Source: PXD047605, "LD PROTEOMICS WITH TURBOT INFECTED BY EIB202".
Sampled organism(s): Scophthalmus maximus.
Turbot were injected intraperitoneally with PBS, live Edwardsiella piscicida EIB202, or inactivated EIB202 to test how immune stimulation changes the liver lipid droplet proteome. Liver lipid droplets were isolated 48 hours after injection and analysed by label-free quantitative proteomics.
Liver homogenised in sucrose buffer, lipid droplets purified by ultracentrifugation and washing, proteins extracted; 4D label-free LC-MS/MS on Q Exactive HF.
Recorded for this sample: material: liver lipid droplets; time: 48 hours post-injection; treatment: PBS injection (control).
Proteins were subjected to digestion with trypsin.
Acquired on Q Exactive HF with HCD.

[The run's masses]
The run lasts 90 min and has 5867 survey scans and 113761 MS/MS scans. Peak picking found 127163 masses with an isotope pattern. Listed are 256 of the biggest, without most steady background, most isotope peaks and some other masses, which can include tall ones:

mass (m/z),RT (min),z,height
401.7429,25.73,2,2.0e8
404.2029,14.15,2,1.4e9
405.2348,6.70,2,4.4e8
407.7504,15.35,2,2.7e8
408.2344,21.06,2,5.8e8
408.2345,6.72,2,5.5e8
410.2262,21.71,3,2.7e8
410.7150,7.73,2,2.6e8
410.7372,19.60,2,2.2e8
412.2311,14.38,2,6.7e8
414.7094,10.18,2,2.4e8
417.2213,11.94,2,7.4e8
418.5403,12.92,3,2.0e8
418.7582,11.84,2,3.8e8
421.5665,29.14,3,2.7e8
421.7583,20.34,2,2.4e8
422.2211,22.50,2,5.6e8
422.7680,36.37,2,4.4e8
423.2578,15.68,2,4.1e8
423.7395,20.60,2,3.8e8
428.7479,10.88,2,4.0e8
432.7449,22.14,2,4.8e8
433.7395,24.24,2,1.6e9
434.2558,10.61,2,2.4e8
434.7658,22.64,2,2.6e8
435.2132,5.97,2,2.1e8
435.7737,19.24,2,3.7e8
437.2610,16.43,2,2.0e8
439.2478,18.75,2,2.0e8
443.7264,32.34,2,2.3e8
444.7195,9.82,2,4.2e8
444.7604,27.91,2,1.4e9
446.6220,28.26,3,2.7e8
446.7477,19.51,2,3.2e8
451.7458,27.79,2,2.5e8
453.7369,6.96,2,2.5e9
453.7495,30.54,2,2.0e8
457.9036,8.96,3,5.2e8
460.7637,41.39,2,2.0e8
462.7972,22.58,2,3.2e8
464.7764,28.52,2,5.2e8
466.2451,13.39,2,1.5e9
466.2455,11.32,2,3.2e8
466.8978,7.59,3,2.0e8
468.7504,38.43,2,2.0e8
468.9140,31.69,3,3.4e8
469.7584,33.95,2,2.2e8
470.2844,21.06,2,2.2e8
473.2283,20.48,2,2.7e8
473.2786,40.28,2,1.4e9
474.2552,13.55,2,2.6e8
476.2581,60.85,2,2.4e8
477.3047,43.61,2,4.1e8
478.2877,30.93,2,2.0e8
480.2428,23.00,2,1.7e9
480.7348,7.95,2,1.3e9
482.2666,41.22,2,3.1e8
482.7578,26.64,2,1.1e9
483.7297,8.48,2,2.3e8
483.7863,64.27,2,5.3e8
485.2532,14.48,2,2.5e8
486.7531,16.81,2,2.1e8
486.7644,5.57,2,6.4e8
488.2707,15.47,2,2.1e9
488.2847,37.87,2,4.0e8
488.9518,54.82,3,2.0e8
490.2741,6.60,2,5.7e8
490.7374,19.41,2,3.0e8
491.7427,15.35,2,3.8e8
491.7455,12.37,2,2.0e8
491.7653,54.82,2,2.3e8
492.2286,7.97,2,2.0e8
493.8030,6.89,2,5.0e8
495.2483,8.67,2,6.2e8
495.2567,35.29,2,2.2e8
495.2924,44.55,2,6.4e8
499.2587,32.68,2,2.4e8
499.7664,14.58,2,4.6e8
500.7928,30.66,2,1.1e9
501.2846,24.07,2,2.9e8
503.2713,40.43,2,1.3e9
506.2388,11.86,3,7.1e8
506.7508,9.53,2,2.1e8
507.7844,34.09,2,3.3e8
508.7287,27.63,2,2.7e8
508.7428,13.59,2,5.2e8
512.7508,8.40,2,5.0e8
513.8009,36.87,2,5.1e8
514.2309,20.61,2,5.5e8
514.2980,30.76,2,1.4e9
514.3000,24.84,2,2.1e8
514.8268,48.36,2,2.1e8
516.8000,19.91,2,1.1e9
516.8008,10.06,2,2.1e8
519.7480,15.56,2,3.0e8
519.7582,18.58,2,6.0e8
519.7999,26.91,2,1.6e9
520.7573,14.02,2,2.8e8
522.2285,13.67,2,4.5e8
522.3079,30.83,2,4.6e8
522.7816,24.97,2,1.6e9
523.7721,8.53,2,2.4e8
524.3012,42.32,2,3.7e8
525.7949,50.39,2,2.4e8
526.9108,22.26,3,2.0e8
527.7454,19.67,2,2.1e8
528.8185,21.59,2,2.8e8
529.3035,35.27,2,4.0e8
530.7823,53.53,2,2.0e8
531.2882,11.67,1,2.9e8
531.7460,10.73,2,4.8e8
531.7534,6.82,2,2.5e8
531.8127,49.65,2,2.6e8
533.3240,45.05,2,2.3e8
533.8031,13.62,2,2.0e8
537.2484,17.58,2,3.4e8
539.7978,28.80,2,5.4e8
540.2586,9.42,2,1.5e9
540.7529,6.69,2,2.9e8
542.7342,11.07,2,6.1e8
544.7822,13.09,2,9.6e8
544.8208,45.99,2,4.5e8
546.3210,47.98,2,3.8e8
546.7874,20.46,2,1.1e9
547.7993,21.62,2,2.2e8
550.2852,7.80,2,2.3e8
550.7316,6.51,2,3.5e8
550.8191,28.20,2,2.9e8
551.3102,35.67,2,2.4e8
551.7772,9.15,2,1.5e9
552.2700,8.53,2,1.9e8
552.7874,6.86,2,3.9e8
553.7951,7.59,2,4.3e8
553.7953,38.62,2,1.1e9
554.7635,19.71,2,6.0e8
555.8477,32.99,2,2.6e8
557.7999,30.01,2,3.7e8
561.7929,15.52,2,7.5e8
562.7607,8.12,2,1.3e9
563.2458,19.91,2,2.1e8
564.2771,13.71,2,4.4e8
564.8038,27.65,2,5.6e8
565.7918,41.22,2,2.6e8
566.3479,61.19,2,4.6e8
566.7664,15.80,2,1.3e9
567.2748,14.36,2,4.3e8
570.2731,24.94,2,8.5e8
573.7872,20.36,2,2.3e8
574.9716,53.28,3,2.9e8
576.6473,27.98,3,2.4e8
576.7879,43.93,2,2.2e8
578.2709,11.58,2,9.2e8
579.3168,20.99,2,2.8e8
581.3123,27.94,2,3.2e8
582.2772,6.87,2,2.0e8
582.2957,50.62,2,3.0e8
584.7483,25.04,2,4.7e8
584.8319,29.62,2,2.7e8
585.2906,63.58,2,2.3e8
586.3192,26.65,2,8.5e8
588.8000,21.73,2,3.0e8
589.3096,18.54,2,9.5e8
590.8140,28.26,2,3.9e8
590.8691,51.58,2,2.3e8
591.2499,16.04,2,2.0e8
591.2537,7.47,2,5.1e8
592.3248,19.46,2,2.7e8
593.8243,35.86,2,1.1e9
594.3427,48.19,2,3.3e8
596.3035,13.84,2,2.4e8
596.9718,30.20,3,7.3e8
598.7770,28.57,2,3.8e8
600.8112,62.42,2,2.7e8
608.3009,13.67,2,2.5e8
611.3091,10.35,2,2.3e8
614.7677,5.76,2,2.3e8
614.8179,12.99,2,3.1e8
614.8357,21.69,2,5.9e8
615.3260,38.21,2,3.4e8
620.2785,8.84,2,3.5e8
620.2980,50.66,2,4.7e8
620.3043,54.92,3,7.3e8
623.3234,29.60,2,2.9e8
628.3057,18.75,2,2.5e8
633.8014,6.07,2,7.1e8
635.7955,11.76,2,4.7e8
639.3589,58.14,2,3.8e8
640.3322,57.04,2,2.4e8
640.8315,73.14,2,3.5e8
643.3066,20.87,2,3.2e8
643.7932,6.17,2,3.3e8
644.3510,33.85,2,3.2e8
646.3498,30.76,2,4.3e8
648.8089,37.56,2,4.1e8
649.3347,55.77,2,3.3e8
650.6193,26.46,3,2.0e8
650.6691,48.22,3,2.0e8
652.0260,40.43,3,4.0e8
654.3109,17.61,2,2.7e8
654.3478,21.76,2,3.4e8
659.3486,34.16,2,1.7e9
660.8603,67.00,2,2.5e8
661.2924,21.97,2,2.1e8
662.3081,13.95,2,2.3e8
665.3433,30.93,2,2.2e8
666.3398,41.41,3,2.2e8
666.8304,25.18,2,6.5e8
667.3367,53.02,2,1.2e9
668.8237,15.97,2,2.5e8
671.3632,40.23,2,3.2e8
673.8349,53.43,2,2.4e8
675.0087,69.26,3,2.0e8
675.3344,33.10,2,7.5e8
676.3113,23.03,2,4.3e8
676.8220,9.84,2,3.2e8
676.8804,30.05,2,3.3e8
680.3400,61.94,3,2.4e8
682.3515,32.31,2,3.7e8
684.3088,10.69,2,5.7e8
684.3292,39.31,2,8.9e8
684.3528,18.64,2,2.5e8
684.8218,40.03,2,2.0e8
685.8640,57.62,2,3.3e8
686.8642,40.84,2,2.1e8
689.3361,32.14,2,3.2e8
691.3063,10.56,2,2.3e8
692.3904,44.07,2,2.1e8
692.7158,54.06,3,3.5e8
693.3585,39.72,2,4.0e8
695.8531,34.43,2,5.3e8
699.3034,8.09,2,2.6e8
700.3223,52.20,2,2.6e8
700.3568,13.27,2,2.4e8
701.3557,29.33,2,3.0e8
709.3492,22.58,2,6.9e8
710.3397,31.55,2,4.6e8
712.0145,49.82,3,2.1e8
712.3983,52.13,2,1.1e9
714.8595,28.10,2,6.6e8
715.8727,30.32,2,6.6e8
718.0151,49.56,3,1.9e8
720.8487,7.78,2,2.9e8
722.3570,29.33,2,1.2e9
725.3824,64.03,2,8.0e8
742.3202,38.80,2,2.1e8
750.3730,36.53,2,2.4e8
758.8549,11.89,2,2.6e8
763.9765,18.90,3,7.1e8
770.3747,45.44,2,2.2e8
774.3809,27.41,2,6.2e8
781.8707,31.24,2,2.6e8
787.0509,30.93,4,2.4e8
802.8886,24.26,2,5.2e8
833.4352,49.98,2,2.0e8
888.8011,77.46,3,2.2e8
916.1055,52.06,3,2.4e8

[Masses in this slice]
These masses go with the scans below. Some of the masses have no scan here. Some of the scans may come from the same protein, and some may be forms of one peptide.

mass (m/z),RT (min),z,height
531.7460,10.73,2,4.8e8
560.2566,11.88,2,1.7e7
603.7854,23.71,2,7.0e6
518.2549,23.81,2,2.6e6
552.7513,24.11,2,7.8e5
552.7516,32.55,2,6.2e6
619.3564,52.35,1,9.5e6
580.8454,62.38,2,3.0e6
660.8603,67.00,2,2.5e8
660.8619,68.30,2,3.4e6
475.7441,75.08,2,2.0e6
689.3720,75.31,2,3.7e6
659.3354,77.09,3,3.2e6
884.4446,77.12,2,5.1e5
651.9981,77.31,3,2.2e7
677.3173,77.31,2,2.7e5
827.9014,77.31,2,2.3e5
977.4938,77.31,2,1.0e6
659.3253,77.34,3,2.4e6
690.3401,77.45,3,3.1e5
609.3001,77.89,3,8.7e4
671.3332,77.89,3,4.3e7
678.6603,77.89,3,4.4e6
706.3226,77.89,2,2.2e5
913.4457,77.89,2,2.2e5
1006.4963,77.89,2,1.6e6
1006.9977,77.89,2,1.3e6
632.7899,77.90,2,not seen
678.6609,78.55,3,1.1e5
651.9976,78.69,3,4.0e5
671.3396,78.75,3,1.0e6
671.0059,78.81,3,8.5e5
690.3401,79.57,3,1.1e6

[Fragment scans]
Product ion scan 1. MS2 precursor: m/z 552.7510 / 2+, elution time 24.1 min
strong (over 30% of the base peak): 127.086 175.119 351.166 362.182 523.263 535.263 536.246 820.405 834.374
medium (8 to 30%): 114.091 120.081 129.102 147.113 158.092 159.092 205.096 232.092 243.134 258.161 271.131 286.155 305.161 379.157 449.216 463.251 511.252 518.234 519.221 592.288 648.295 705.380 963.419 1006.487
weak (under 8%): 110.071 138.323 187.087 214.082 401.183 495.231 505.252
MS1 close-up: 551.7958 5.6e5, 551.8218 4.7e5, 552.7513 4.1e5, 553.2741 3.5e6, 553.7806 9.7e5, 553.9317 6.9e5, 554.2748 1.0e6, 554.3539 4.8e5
Match: (ac)-VEWTDQER [0.99]
Assignments:
a1 114.09
y1-NH3 158.09
W immonium 159.09
y1 175.12
a2 243.13
b2 271.13
y5 648.30
y6 834.37
y7 963.42

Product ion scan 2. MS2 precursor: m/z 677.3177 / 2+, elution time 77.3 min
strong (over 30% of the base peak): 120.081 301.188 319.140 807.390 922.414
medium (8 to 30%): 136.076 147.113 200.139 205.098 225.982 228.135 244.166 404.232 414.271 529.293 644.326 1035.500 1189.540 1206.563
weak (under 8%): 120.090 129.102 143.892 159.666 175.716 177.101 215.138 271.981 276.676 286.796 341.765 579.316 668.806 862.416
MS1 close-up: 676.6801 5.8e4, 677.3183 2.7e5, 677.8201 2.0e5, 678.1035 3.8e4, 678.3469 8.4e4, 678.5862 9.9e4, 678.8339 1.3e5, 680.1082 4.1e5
Match: FGNLDYDDIGPK [0.99]
Assignments:
F immonium 120.08
y1-H2O 129.10
Y immonium 136.08
y1 147.11
a2 177.10
internal NL-CO 200.14
b2 205.10
internal NL 228.14
y2 244.17
y3 301.19
b3 319.14
y4 414.27
y5 529.29
y6 644.33
parent-NH3++ 668.81
y7 807.39
y8 922.41
y9 1035.50
y11-NH3 1189.54
y11 1206.56

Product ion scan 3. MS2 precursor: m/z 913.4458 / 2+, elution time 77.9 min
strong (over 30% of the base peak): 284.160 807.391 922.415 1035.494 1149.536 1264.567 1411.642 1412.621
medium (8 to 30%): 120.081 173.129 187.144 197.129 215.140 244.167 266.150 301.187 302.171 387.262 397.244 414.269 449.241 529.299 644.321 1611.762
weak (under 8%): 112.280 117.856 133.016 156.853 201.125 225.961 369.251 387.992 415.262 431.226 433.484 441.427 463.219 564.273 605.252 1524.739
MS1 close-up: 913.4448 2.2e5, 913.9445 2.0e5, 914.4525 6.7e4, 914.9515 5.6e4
Match: ITSIFDNLDYDDIGPK [0.99]
Assignments:
F immonium 120.08
internal SI-CO 173.13
a2 187.14
b2-H2O 197.13
internal SI 201.13
b2 215.14
y2 244.17
b3-H2O 284.16
y3 301.19
b3 302.17
a4 387.26
b4-H2O 397.24
y4 414.27
b4 415.26
internal TSIF 449.24
internal SIFD 463.22
y5 529.30
y6 644.32
y7 807.39
y8 922.42
y9 1035.49
y10 1149.54
y11 1264.57
y12 1411.64
b12 1412.62
y13 1524.74
y14 1611.76

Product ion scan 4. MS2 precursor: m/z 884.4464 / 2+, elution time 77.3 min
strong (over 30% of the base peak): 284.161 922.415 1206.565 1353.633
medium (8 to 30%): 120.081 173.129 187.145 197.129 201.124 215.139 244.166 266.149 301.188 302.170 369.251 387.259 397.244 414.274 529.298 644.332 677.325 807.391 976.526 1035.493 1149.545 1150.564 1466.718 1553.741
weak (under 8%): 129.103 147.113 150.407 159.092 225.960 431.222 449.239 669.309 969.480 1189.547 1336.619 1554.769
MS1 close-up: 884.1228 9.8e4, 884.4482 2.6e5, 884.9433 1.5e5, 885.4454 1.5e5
Relative to scan 2, the neutral mass is about 414.26 Da heavier. Recurring here: scan 2's y3, y4, y5, y6, y7, y8, y9 and y11.
Match: ITSIFGNLDYDDIGPK [0.99]
Assignments:
F immonium 120.08
y1-H2O 129.10
y1 147.11
internal SI-CO 173.13
a2 187.15
b2-H2O 197.13
internal SI 201.12
b2 215.14
y2 244.17
b3-H2O 284.16
y3 301.19
b3 302.17
b4-H2O 397.24
y4 414.27
internal TSIF 449.24
y5 529.30
y6 644.33
y12++ 677.33
y7 807.39
y8 922.42
y9 1035.49
y10 1149.55
y11-NH3 1189.55
y11 1206.57
b12-H2O 1336.62
y12 1353.63
y13 1466.72
y14 1553.74

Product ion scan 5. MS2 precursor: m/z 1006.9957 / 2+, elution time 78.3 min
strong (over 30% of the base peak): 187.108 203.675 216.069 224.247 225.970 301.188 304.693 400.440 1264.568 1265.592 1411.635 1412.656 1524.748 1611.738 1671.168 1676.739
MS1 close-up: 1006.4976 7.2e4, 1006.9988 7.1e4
Match: SVITSIFDNLDYDDIGPK via the M+1 peak [0.90]
Assignments:
b2 187.11
y3 301.19
y11 1264.57
y12 1411.64
y13 1524.75
y14 1611.74

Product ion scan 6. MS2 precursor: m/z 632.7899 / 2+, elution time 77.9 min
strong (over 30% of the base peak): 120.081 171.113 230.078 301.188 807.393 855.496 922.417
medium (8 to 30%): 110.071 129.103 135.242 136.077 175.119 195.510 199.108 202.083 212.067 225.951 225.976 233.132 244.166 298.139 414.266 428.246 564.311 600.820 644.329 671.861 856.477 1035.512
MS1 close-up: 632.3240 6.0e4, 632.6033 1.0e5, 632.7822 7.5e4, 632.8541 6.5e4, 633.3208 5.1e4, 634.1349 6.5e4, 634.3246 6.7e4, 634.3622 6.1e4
Against scan 3, this peptide measures about 561.31 Da lighter. The peaks in common include scan 3's y2, y3, y4, y6, y7, y8 and y9.
Match: DNLDYDDIGPK [0.99]
Assignments:
y1-H2O 129.10
Y immonium 136.08
internal IG 171.11
a2 202.08
b2-H2O 212.07
b2 230.08
y2 244.17
y3 301.19
y4 414.27
y6 644.33
y7 807.39
y8 922.42
y9 1035.51

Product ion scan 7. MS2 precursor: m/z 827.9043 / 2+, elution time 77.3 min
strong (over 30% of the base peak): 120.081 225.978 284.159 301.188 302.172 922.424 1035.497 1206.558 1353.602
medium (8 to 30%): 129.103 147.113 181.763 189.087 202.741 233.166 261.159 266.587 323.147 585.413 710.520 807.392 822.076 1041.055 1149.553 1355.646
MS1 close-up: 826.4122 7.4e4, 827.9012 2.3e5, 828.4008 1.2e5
Relative to scan 4, this peptide measures about 113.08 Da lighter. Recurring here: that scan's y1, y3, y7, y8, y9, y10 and y11. Shifted by that mass: scan 4's b3 to 189.09 (b2 here).
Match: TSIFGNLDYDDIGPK [0.99]
Assignments:
F immonium 120.08
y1-H2O 129.10
y1 147.11
b2 189.09
internal IF-CO 233.17
internal IF 261.16
b3-H2O 284.16
y3 301.19
b3 302.17
y7 807.39
y8 922.42
y9 1035.50
y10 1149.55
y11 1206.56

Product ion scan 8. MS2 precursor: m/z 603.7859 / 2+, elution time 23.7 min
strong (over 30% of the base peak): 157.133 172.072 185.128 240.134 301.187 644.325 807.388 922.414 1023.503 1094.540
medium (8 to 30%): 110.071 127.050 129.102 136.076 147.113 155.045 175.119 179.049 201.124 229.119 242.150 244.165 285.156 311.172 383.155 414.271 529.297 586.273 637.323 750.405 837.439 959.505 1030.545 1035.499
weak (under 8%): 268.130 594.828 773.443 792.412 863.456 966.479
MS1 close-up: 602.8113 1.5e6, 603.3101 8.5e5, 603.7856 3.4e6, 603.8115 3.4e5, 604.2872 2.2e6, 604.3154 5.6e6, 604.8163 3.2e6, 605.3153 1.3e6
Against scan 2, the neutral mass is about 147.06 Da lighter. Shared peaks include that scan's y2, y3, y4, y5, y6, y7, y8 and y9. Shifted by that mass: scan 2's b3 to 172.07 (b2 here).
Match: GNLDYDDIGPK [0.99]
Assignments:
y1-H2O 129.10
Y immonium 136.08
y1 147.11
b2-NH3 155.05
b2 172.07
internal LD-CO 201.12
internal LD 229.12
y2 244.17
b3-NH3 268.13
b3 285.16
y3 301.19
b4-NH3 383.16
y4 414.27
y5 529.30
y6 644.33
y7 807.39
y8 922.41
y9 1035.50

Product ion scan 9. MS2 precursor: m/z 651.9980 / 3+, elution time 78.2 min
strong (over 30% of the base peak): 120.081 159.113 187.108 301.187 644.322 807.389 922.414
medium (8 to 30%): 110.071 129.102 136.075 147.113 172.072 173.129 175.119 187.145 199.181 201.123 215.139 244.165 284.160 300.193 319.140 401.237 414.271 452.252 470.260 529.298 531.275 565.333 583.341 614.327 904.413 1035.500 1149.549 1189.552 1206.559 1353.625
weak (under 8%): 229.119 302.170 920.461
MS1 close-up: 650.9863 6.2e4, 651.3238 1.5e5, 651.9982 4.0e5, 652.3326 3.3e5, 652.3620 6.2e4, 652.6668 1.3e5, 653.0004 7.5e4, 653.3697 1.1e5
Relative to scan 4, this peptide measures about 186.09 Da heavier. Recurring here: that scan's y5, y6, y7, y8, y9, y10, y11 and y12. Shifted by that mass: scan 4's b2 to 401.24 (b4 here).
Match: SVITSIFGNLDYDDIGPK [0.99]
Assignments:
F immonium 120.08
y1-H2O 129.10
Y immonium 136.08
y1 147.11
a2 159.11
internal GN 172.07
internal SI-CO 173.13
b2 187.11
internal IT-CO 187.15
internal SI 201.12
internal IT 215.14
internal LD 229.12
y2 244.17
y3-NH3 284.16
b3 300.19
y3 301.19
internal ITS 302.17
internal FGN 319.14
b4 401.24
y4 414.27
b5-H2O 470.26
y5 529.30
b6-H2O 583.34
y6 644.32
y7 807.39
y8-H2O 904.41
y8 922.41
y9 1035.50
y10 1149.55
y11 1206.56
y12 1353.63

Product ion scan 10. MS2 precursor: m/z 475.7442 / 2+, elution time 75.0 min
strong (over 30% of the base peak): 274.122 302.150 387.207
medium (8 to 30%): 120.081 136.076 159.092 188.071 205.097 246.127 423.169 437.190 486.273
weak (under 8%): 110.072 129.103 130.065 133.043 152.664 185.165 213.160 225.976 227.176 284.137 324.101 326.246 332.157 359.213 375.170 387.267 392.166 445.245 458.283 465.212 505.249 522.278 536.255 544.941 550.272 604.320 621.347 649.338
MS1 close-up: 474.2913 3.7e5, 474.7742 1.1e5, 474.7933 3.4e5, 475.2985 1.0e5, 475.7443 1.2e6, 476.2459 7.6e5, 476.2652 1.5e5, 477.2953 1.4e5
Match: C(cam)LIVYPW [0.95]
Assignments:
a1 133.04
Y immonium 136.08
W immonium 159.09
internal IV-CO 185.17
y1 205.10
internal IV 213.16
internal LI 227.18
a2 246.13
b2 274.12
y2-H2O 284.14
y2 302.15
internal LIV 326.25
a3 359.21
b3 387.21
a4 458.28
y3 465.21
b4 486.27
a5 621.35
b5 649.34

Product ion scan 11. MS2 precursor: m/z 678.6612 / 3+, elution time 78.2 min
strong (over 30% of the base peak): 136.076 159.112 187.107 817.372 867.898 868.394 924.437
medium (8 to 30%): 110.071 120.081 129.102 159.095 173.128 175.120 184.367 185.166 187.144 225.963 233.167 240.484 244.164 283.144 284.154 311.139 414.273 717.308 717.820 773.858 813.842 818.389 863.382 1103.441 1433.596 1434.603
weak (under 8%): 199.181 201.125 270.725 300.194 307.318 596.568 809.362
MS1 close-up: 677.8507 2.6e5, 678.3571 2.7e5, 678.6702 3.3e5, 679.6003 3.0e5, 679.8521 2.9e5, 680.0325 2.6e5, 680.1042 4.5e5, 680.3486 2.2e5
Match: SVITSIFDNLDYDDIGPK and a sodium ion in place of a proton (+21.982 Da), position not fixed by the fragments [0.40]
Assignments:
F immonium 120.08
y1-H2O 129.10
Y immonium 136.08
a2 159.11
internal SI-CO 173.13
b2 187.11
internal SI 201.13
y2 244.16
b3 300.19
y4 414.27
y12++ 717.31
y13++ 773.86
y14++ 817.37
y15++ 867.90
y15++ M+1 868.39
y16++ 924.44
y12 1433.60
y12 M+1 1434.60

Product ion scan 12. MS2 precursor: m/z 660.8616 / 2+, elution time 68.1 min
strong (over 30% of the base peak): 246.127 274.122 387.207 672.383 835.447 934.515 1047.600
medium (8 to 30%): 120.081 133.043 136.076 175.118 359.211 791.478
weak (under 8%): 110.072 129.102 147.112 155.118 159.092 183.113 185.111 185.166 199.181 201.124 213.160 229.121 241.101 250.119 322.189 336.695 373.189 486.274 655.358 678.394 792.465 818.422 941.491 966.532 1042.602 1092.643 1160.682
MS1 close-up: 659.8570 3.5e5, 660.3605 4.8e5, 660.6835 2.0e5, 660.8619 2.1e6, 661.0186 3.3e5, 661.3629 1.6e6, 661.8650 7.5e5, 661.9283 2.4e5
Relative to scan 10, the neutral mass is about 370.23 Da heavier. The peaks in common include scan 10's b2, b3 and b4. Moved by the same mass: scan 10's y2 to 672.38 (y5 here), y3 to 835.45 (y6 here).
Match: C(cam)LIVYPWTLR [0.99]
Assignments:
a1 133.04
Y immonium 136.08
W immonium 159.09
y1 175.12
internal IV-CO 185.17
internal IV 213.16
a2 246.13
b2 274.12
y5++ 336.70
a3 359.21
b3 387.21
b4 486.27
y5-NH3 655.36
y5 672.38
y6-NH3 818.42
y6 835.45
y7 934.52
y8 1047.60
y9 1160.68

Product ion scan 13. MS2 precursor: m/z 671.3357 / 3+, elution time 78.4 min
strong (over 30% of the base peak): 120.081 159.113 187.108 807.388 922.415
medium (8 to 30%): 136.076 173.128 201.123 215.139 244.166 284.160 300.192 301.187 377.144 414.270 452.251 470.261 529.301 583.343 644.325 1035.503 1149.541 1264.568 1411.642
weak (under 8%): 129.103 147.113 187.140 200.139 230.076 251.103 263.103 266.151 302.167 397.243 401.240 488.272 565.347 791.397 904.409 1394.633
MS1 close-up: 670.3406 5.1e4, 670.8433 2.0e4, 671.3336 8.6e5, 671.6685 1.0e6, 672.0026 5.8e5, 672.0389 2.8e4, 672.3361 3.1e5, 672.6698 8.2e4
Against scan 3, the neutral mass is about 186.11 Da heavier. The two peak together, so the shorter may have broken off the longer in the ion source. Shared peaks include scan 3's y5, y6, y7, y8, y9, y10, y11 and y12. Moved by the same mass: that scan's b2 to 401.24 (b4 here), b3 to 488.27 (b5 here).
Match: SVITSIFDNLDYDDIGPK [0.99]
Assignments:
F immonium 120.08
y1-H2O 129.10
Y immonium 136.08
y1 147.11
a2 159.11
internal SI-CO 173.13
b2 187.11
internal SI 201.12
internal IT 215.14
internal DN 230.08
y2 244.17
internal FD 263.10
y3-NH3 284.16
b3 300.19
y3 301.19
internal FDN 377.14
y4-NH3 397.24
b4 401.24
y4 414.27
b5-H2O 470.26
b5 488.27
y5 529.30
b6-H2O 583.34
y6 644.33
y7 807.39
y8-H2O 904.41
y8 922.42
y9 1035.50
y10 1149.54
y11 1264.57
y12 1411.64

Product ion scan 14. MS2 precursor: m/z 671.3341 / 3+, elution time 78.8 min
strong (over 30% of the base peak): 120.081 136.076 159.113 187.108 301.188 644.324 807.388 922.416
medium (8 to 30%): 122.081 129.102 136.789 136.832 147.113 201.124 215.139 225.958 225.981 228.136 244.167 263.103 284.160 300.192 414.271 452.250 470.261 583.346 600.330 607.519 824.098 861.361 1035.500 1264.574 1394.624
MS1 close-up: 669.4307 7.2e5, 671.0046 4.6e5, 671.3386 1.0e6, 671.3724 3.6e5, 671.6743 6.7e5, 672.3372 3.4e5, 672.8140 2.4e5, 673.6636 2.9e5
Same precursor as scan 13 and at about the same time. Shared peaks include scan 13's y2, y3, y4, y6, y7, y8, y9 and y11.
Match: SVITSIFDNLDYDDIGPK [0.99]
Assignments:
F immonium 120.08
y1-H2O 129.10
Y immonium 136.08
y1 147.11
a2 159.11
b2 187.11
internal SI 201.12
internal IT 215.14
internal NL 228.14
y2 244.17
internal FD 263.10
y3-NH3 284.16
b3 300.19
y3 301.19
y4 414.27
b5-H2O 470.26
b6-H2O 583.35
y6 644.32
y7 807.39
y8 922.42
y9 1035.50
y11 1264.57
y12-NH3 1394.62

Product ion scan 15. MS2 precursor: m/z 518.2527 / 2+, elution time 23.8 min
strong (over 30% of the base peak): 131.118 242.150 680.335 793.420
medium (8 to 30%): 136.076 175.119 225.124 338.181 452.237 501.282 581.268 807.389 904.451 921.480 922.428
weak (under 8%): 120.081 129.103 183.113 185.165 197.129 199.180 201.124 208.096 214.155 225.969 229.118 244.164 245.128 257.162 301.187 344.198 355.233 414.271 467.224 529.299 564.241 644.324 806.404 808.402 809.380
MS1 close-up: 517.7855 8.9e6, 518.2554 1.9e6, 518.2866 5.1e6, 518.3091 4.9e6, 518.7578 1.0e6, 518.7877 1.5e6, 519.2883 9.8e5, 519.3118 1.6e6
Compared with scan 8, this peptide measures about 171.07 Da lighter. The peaks in common include scan 8's y2, y3, y4, y5, y6 and y7.
Match: LDYDDIGPK [0.99]
Assignments:
y1-H2O 129.10
Y immonium 136.08
a2 201.12
b2 229.12
y2 244.16
y3 301.19
y4 414.27
y5 529.30
y6 644.32
y7 807.39

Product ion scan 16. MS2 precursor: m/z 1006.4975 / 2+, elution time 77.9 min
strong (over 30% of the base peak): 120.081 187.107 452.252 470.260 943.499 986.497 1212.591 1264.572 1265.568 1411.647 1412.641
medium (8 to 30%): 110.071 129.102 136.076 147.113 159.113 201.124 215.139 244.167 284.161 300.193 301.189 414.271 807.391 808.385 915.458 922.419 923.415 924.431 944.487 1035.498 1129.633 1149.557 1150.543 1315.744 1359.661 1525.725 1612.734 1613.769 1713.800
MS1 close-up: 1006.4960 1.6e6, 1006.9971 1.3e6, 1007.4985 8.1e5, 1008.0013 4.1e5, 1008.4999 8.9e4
The same neutral mass as scan 14, at another charge. Shared peaks include scan 14's y1, y2, y3, y4, y7, y8, y9 and y11.
Match: SVITSIFDNLDYDDIGPK [0.99]
Assignments:
F immonium 120.08
y1-H2O 129.10
Y immonium 136.08
y1 147.11
a2 159.11
b2 187.11
y2 244.17
y3-NH3 284.16
b3 300.19
y3 301.19
y4 414.27
b5-H2O 470.26
y7 807.39
y8 922.42
y9 1035.50
y10 1149.56
y11 1264.57
y11 M+1 1265.57
y12 1411.65

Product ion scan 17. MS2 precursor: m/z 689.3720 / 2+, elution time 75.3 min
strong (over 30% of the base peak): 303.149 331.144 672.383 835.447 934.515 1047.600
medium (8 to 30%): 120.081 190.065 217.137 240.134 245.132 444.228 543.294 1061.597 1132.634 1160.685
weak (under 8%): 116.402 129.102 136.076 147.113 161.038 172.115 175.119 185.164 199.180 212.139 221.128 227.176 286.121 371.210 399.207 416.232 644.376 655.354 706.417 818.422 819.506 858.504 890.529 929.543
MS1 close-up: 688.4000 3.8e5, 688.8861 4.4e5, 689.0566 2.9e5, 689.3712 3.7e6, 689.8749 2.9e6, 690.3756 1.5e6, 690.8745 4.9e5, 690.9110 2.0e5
Compared with scan 12, this peptide measures about 57.02 Da heavier. Recurring here: that scan's y1, y5, y6, y7, y8 and y9. Moved by the same mass: that scan's b2 to 331.14, b3 to 444.23, b4 to 543.29.
Match: (cam)-C(cam)LIVYPWTLR [0.75]
Assignments:
Y immonium 136.08
y1 175.12
a1 190.07
internal LI-CO 199.18
internal LI 227.18
a2 303.15
b2 331.14
a3 416.23
b3 444.23
b4 543.29
y5-NH3 655.35
y5 672.38
y6-NH3 818.42
y6 835.45
y7 934.52
y8 1047.60
y9 1160.69

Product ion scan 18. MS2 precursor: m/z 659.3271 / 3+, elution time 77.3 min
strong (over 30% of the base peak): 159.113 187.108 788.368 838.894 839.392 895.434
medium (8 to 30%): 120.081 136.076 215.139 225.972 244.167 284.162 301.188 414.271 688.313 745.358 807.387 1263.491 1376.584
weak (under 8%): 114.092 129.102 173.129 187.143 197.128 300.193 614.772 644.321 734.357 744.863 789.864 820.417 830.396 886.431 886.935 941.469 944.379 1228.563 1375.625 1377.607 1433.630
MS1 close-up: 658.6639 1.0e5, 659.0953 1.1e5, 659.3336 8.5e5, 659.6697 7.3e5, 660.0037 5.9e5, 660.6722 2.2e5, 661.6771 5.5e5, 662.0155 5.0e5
Compared with scan 9, this peptide measures about 21.99 Da heavier. Recurring here: that scan's b2, b3, y2, y3, y4, y6 and y7. Shifted by that mass: scan 9's y11 to 1228.56, y12 to 1375.63.
Match: SVITSIFGNLDYDDIGPK, carrying a sodium ion in place of a proton (+21.982 Da) at an undetermined site [0.90]
Assignments:
F immonium 120.08
y1-H2O 129.10
Y immonium 136.08
a2 159.11
b2 187.11
internal IT-CO 187.14
internal IT-H2O 197.13
internal IT 215.14
y2 244.17
y3-NH3 284.16
b3 300.19
y3 301.19
y4 414.27
y11++ 614.77
y6 644.32
y12++ 688.31
y13++ 744.86
y14++ 788.37
y7 807.39
y15++ 838.89
y15++ M+1 839.39
y16-H2O++ 886.43
y16-NH3++ 886.94
y16++ 895.43
y11 1228.56
y12 1375.63

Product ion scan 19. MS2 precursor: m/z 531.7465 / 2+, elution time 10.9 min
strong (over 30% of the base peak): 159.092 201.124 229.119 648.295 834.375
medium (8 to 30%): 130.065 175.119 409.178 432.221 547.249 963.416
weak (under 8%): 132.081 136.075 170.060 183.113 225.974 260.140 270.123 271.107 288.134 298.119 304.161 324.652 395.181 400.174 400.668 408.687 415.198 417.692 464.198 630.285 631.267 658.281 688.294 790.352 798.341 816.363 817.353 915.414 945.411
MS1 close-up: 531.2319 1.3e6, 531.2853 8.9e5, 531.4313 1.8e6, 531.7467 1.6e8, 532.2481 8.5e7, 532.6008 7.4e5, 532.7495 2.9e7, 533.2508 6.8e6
Relative to scan 1, the neutral mass is about 42.01 Da lighter. Shared peaks include that scan's y1, y5, y6 and y7. Moved by the same mass: that scan's b2 to 229.12.
Match: VEWTDQER [0.99]
Assignments:
W immonium 159.09
y1 175.12
a2 201.12
b2 229.12
internal WT-CO 260.14
internal WT-H2O 270.12
internal WT 288.13
y2 304.16
y5++ 324.65
y6-H2O++ 408.69
y6-NH3++ 409.18
b3 415.20
y6++ 417.69
y3 432.22
y4 547.25
y5-H2O 630.29
b5 631.27
y5 648.30
y6-H2O 816.36
y6-NH3 817.35
y6 834.38
y7-H2O 945.41
y7 963.42

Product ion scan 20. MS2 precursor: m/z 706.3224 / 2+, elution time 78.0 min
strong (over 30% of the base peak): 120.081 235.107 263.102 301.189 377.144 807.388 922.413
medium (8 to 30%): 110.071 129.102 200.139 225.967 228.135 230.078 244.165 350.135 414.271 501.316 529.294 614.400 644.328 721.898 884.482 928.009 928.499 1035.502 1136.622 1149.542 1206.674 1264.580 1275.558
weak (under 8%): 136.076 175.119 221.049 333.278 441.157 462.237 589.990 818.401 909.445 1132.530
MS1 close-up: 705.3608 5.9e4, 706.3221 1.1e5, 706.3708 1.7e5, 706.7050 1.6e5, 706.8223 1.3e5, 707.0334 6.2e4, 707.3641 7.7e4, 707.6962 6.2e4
Against scan 6, this peptide measures about 147.07 Da heavier. Shared peaks include scan 6's y2, y3, y4, y6, y7, y8 and y9. Shifted by that mass: scan 6's b2 to 377.14 (b3 here).
Match: FDNLDYDDIGPK [0.99]
Assignments:
F immonium 120.08
y1-H2O 129.10
Y immonium 136.08
internal NL-CO 200.14
internal NL 228.14
internal DN 230.08
a2 235.11
y2 244.17
b2 263.10
y3 301.19
b3 377.14
y4 414.27
y5 529.29
y6 644.33
y7 807.39
y8 922.41
y9 1035.50
y10-NH3 1132.53
y10 1149.54
y11 1264.58

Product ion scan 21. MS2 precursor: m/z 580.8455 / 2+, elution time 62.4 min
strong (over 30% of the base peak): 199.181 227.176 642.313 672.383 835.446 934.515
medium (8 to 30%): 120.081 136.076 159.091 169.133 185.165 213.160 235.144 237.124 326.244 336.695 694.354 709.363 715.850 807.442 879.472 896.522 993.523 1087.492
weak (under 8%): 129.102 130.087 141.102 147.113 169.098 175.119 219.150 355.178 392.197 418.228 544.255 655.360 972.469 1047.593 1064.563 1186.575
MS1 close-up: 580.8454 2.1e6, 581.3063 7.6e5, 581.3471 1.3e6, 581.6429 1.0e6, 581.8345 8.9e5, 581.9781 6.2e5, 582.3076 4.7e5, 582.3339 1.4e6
Against scan 12, this peptide measures about 160.03 Da lighter. The peaks in common include scan 12's y1, y5, y5++, y6, y7 and y8. Shifted by that mass: that scan's b3 to 227.18 (b2 here), b4 to 326.24 (b3 here).
Match: LIVYPWTLR [0.95]; else LIVYPNGTRK [0.05]
Different peptides fit this precursor.
Assignments (best match):
Y immonium 136.08
W immonium 159.09
y1 175.12
internal IV-CO 185.17
a2 199.18
internal IV 213.16
b2 227.18
b3 326.24
y5++ 336.70
y6++ 418.23
y5-NH3 655.36
y5 672.38
y6 835.45
y7 934.52
y8 1047.59

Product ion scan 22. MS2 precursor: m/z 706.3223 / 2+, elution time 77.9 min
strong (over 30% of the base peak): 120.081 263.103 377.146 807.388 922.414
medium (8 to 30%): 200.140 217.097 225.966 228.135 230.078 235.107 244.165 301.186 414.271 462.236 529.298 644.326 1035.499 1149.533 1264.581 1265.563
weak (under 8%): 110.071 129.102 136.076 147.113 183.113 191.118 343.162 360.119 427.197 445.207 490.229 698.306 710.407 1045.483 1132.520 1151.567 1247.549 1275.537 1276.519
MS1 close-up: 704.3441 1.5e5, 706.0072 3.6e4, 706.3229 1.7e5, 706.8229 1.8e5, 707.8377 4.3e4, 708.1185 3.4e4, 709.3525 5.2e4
The same precursor as scan 20 and at about the same time. Shared peaks include that scan's y4, y5, y6, y7, y8, y9, y10 and y11.
Match: FDNLDYDDIGPK [0.99]
Assignments:
F immonium 120.08
y1-H2O 129.10
Y immonium 136.08
y1 147.11
internal NL-CO 200.14
internal NL 228.14
internal DN 230.08
a2 235.11
y2 244.17
b2 263.10
y3 301.19
internal DNL 343.16
b3-NH3 360.12
b3 377.15
y4 414.27
a4 462.24
b4 490.23
y5 529.30
y6 644.33
y7 807.39
y8 922.41
y9 1035.50
y10-NH3 1132.52
y10 1149.53
y11-NH3 1247.55
y11 1264.58

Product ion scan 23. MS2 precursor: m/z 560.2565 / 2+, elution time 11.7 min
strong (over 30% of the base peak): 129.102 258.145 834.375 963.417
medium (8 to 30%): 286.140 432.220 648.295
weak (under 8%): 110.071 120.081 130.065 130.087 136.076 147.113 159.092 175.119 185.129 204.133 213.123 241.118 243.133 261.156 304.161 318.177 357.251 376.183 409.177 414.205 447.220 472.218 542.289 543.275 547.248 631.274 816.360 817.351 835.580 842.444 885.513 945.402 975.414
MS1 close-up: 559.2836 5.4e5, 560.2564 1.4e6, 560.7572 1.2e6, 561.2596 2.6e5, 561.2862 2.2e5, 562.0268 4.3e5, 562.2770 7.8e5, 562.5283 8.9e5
Relative to scan 19, this peptide measures about 57.02 Da heavier. Shared peaks include that scan's y1, y2, y3, y4, y5, y6 and y7. Shifted by that mass: scan 19's b2 to 286.14, b3 to 472.22.
Match: (cam)-VEWTDQER [0.85]
Assignments:
a1 129.10
W immonium 159.09
y1 175.12
a2 258.15
b2 286.14
y2 304.16
y6-NH3++ 409.18
y3-H2O 414.21
y3 432.22
b3 472.22
y4 547.25
y5-NH3 631.27
y5 648.30
b6 816.36
y6-NH3 817.35
y6 834.38
b7 945.40
y7 963.42

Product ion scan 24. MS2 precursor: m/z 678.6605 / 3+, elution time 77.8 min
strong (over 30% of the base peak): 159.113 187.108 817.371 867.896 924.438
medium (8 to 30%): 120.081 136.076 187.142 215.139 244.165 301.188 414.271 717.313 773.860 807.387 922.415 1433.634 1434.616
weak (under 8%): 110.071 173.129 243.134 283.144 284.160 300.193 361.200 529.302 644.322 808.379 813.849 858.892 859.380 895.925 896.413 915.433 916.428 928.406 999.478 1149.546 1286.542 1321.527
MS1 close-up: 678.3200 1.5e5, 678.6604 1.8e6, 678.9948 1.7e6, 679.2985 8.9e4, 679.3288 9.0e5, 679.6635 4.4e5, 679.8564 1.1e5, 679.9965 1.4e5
Match: not identified

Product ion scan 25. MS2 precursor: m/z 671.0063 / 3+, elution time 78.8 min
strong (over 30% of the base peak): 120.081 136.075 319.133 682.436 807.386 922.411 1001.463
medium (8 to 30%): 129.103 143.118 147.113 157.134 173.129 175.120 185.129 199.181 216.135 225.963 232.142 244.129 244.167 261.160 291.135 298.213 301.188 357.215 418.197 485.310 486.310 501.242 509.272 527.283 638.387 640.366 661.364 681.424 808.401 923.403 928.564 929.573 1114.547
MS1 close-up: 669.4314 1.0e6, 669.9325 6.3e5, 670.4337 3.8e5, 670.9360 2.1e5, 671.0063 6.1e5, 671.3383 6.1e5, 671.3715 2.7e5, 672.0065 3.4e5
Match: (cam)-SVITSIFGNLDYDDIGPK [0.35]
Assignments:
F immonium 120.08
y1-H2O 129.10
Y immonium 136.08
y1 147.11
a2 216.14
b2 244.13
y2 244.17
internal IF 261.16
y3 301.19
b3 357.22
b5-H2O 527.28
b6-H2O 640.37
y7 807.39
y8 922.41

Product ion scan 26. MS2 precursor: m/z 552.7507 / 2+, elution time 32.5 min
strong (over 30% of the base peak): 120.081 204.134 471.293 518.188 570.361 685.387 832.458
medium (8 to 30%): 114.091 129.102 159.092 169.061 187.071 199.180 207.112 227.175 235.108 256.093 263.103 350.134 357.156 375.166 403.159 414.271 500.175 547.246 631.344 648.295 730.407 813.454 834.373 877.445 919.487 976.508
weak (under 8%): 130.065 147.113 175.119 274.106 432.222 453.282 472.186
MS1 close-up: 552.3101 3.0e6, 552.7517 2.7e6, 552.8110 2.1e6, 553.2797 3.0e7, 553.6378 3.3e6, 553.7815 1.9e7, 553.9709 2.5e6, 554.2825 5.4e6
The same precursor as scan 1, but 8 min later. Shared peaks include scan 1's y1, y5 and y6.
Match: (ac)-VEWTDQER [0.90]
Assignments:
a1 114.09
W immonium 159.09
y1 175.12
y3 432.22
y4 547.25
y5 648.30
y6 834.37
Another precursor seems to contribute: EGSFDVGPLGK (2+, m/z 553.28): y1 147.11, b2 187.07, y2 204.13, b3 274.11, y4 414.27, y5 471.29, y6 570.36, y7 685.39, y8 832.46, y9 919.49, y10 976.51

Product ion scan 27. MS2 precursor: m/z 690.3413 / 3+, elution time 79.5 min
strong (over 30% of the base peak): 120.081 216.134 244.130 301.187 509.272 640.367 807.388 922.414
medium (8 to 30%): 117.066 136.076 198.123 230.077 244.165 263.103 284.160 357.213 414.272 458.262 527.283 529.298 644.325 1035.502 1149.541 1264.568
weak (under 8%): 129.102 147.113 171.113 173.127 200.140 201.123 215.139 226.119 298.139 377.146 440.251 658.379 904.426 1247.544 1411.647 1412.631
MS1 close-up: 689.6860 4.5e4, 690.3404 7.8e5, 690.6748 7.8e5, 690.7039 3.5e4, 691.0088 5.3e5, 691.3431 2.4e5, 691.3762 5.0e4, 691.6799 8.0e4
Against scan 13, this peptide measures about 57.02 Da heavier. Shared peaks include that scan's y5, y6, y7, y8, y9, y10, y11 and y12. Shifted by that mass: scan 13's b2 to 244.13, b3 to 357.21, b4 to 458.26.
Match: (cam)-SVITSIFDNLDYDDIGPK [0.75]
Assignments:
a1 117.07
F immonium 120.08
y1-H2O 129.10
Y immonium 136.08
y1 147.11
internal IG 171.11
internal SI-CO 173.13
internal SI 201.12
internal IT 215.14
a2 216.13
b2-H2O 226.12
internal DN 230.08
b2 244.13
y2 244.17
internal FD 263.10
y3-NH3 284.16
y3 301.19
b3 357.21
internal FDN 377.15
y4 414.27
b4-H2O 440.25
b4 458.26
b5-H2O 527.28
y5 529.30
b6-H2O 640.37
y6 644.33
b6 658.38
y7 807.39
y8 922.41
y9 1035.50
y10 1149.54
y11-NH3 1247.54
y11 1264.57
y12 1411.65

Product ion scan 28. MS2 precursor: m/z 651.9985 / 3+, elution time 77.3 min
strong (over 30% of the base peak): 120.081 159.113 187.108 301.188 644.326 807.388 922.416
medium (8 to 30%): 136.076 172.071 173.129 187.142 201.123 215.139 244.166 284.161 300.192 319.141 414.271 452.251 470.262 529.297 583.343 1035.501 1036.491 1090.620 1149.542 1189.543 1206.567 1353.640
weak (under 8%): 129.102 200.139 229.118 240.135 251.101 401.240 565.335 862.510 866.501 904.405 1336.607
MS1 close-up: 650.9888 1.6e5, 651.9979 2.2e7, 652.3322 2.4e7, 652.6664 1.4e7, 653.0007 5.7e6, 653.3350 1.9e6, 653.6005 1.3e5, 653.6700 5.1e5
The same precursor as scan 9. Shared peaks include scan 9's y5, y6, y7, y8, y9, y10, y11 and y12.
Match: SVITSIFGNLDYDDIGPK [0.99]
Assignments:
F immonium 120.08
y1-H2O 129.10
Y immonium 136.08
a2 159.11
internal GN 172.07
internal SI-CO 173.13
b2 187.11
internal IT-CO 187.14
internal SI 201.12
internal IT 215.14
internal LD 229.12
y2 244.17
y3-NH3 284.16
b3 300.19
y3 301.19
internal FGN 319.14
b4 401.24
y4 414.27
b5-H2O 470.26
y5 529.30
b6-H2O 583.34
y6 644.33
y7 807.39
y8-H2O 904.41
y8 922.42
y9 1035.50
y10 1149.54
y11-NH3 1189.54
y11 1206.57
y12-NH3 1336.61
y12 1353.64

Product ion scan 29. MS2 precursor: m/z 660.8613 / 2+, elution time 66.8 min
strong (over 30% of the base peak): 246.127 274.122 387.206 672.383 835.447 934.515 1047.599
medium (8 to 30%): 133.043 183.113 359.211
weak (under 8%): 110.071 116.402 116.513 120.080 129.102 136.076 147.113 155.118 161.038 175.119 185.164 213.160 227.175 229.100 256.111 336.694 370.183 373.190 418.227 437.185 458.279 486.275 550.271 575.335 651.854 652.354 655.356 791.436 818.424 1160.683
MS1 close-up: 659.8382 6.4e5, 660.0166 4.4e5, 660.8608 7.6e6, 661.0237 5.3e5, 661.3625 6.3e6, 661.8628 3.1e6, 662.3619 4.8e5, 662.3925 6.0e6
The same precursor as scan 12. Recurring here: scan 12's b4, y1, y5, y5++, y6, y7, y8 and y9.
Match: C(cam)LIVYPWTLR [0.99]
Assignments:
a1 133.04
Y immonium 136.08
y1 175.12
internal IV-CO 185.16
internal IV 213.16
internal LI 227.18
a2 246.13
b2-H2O 256.11
b2 274.12
y5++ 336.69
a3 359.21
b3 387.21
y6++ 418.23
a4 458.28
b4 486.28
y4 575.34
parent-H2O++ 651.85
parent-NH3++ 652.35
y5-NH3 655.36
y5 672.38
y6-NH3 818.42
y6 835.45
y7 934.52
y8 1047.60
y9 1160.68

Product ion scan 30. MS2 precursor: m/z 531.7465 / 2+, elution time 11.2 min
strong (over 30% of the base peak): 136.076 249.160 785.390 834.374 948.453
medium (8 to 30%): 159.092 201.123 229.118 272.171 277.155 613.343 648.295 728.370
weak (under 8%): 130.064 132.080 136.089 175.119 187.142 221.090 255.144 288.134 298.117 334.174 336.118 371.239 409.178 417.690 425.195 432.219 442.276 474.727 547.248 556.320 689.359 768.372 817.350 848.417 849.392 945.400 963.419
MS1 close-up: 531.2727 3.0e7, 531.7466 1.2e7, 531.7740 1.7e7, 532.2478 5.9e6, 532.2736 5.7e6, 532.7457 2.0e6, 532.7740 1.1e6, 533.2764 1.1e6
The same precursor as scan 19 and at about the same time. The peaks in common include that scan's b2, y1, y3, y4, y5, y6, y6++ and y7.
Match: VEWTDQER [0.99]
Assignments:
W immonium 159.09
y1 175.12
a2 201.12
b2 229.12
y6-NH3++ 409.18
y6++ 417.69
y3 432.22
y4 547.25
y5 648.30
y6-NH3 817.35
y6 834.37
y7-H2O 945.40
y7 963.42
Another precursor seems to contribute: IYGDGNAVPR (2+, m/z 531.27): y2 272.17, b2 277.16, b3 334.17, y3 371.24, y4 442.28, y5 556.32, y6 613.34, y7 728.37, y8 785.39, y9 948.45

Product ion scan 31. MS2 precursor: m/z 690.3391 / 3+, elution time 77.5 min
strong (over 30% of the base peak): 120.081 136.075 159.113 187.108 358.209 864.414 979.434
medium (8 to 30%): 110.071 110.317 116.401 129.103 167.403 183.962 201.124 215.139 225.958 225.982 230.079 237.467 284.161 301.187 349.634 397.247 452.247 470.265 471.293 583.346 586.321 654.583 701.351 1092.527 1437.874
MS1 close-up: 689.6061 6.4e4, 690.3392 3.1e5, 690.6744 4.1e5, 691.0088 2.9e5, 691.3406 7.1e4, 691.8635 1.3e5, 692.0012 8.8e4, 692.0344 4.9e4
Match: no confident match

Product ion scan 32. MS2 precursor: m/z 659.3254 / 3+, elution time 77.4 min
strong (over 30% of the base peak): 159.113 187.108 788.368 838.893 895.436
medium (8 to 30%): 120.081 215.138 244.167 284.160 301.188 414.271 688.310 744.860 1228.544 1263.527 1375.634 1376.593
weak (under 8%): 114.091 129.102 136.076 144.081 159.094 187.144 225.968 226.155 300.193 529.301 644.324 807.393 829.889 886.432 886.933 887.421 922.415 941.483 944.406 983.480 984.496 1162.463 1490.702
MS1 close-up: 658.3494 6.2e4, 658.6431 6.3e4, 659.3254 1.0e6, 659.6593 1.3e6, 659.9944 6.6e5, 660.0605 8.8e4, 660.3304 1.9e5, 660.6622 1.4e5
Same precursor as scan 18 and at about the same time. The peaks in common include scan 18's y7, y11, y12, y12++, y13++, y14++, y15++ and y16++.
Match: SVITSIFGNLDYDDIGPK + a sodium ion in place of a proton (+21.982 Da) (site open) [0.90]
Assignments:
F immonium 120.08
y1-H2O 129.10
Y immonium 136.08
a2 159.11
b2 187.11
internal IT-CO 187.14
internal IT 215.14
y2-H2O 226.16
y2 244.17
y3-NH3 284.16
b3 300.19
y3 301.19
y4 414.27
y5 529.30
y6 644.32
y12++ 688.31
y13++ 744.86
y14++ 788.37
y7 807.39
y15-H2O++ 829.89
y15++ 838.89
y16-H2O++ 886.43
y16-NH3++ 886.93
y16++ 895.44
y8 944.41
y11 1228.54
y12 1375.63

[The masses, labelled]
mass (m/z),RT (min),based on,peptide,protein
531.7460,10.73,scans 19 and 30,VEWTDQER,Beta-type globin (A0A2U9CN82)
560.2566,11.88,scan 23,(cam)-VEWTDQER,Beta-type globin (A0A2U9CN82)
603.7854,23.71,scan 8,GNLDYDDIGPK,Beta-type globin (A0A2U9CN82)
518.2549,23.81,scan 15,LDYDDIGPK,Beta-type globin (A0A2U9CN82)
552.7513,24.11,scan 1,(ac)-VEWTDQER,Beta-type globin (A0A2U9CN82)
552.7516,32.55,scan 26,(ac)-VEWTDQER,Beta-type globin (A0A2U9CN82)
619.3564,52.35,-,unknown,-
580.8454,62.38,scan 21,LIVYPWTLR,Beta-type globin (A0A2U9CN82)
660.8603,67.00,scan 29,C(cam)LIVYPWTLR,Beta-type globin (A0A2U9CN82)
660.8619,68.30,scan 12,C(cam)LIVYPWTLR,Beta-type globin (A0A2U9CN82)
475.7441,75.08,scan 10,C(cam)LIVYPW,Beta-type globin (A0A2U9CN82)
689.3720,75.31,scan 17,(cam)-C(cam)LIVYPWTLR (uncertain),"Beta-type globin (A0A2U9CN82), if the peptide is right"
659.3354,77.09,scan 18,"SVITSIFGNLDYDDIGPK, carrying a sodium ion in place of a proton (+21.982 Da) at an undetermined site",Beta-type globin (A0A2U9CN82)
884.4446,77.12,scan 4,ITSIFGNLDYDDIGPK,Beta-type globin (A0A2U9CN82)
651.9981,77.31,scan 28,SVITSIFGNLDYDDIGPK,Beta-type globin (A0A2U9CN82)
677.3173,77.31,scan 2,FGNLDYDDIGPK,Beta-type globin (A0A2U9CN82)
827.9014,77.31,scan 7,TSIFGNLDYDDIGPK,Beta-type globin (A0A2U9CN82)
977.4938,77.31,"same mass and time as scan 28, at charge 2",SVITSIFGNLDYDDIGPK,Beta-type globin (A0A2U9CN82)
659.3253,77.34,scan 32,SVITSIFGNLDYDDIGPK with a sodium ion in place of a proton (+21.982 Da) (unlocalised),Beta-type globin (A0A2U9CN82)
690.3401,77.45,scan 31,unknown,-
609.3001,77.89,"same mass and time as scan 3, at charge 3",ITSIFDNLDYDDIGPK,a variant or close relative of Beta-type globin (A0A2U9CN82)
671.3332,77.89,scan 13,SVITSIFDNLDYDDIGPK,a variant or close relative of Beta-type globin (A0A2U9CN82)
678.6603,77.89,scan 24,unknown,-
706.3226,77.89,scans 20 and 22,FDNLDYDDIGPK,a variant or close relative of Beta-type globin (A0A2U9CN82)
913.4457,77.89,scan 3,ITSIFDNLDYDDIGPK,a variant or close relative of Beta-type globin (A0A2U9CN82)
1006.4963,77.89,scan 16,SVITSIFDNLDYDDIGPK,a variant or close relative of Beta-type globin (A0A2U9CN82)
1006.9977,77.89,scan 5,SVITSIFDNLDYDDIGPK via the M+1 peak,a variant or close relative of Beta-type globin (A0A2U9CN82)
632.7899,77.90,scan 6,DNLDYDDIGPK,a variant or close relative of Beta-type globin (A0A2U9CN82)
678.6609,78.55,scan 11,SVITSIFDNLDYDDIGPK with a sodium ion in place of a proton (+21.982 Da) (unlocalised) (only a guess),"a variant or close relative of Beta-type globin (A0A2U9CN82), if the peptide is right"
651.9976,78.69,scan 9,SVITSIFGNLDYDDIGPK,Beta-type globin (A0A2U9CN82)
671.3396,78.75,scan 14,SVITSIFDNLDYDDIGPK,a variant or close relative of Beta-type globin (A0A2U9CN82)
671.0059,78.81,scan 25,(cam)-SVITSIFGNLDYDDIGPK (only a guess),"Beta-type globin (A0A2U9CN82), if the peptide is right"
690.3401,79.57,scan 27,(cam)-SVITSIFDNLDYDDIGPK (uncertain),"a variant or close relative of Beta-type globin (A0A2U9CN82), if the peptide is right"

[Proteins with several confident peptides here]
- Scans 1, 2, 3, 4, 5, 6, 7, 8, 9, 10, 12, 13, 14, 15, 16, 18, 19, 20, 21, 22, 23, 26, 28, 29, 30 and 32: 14 peptides of Beta-type globin (SMAX5B_020227, A0A2U9CN82) or of its close relatives. Scans 11, 17, 25 and 27 may belong here too.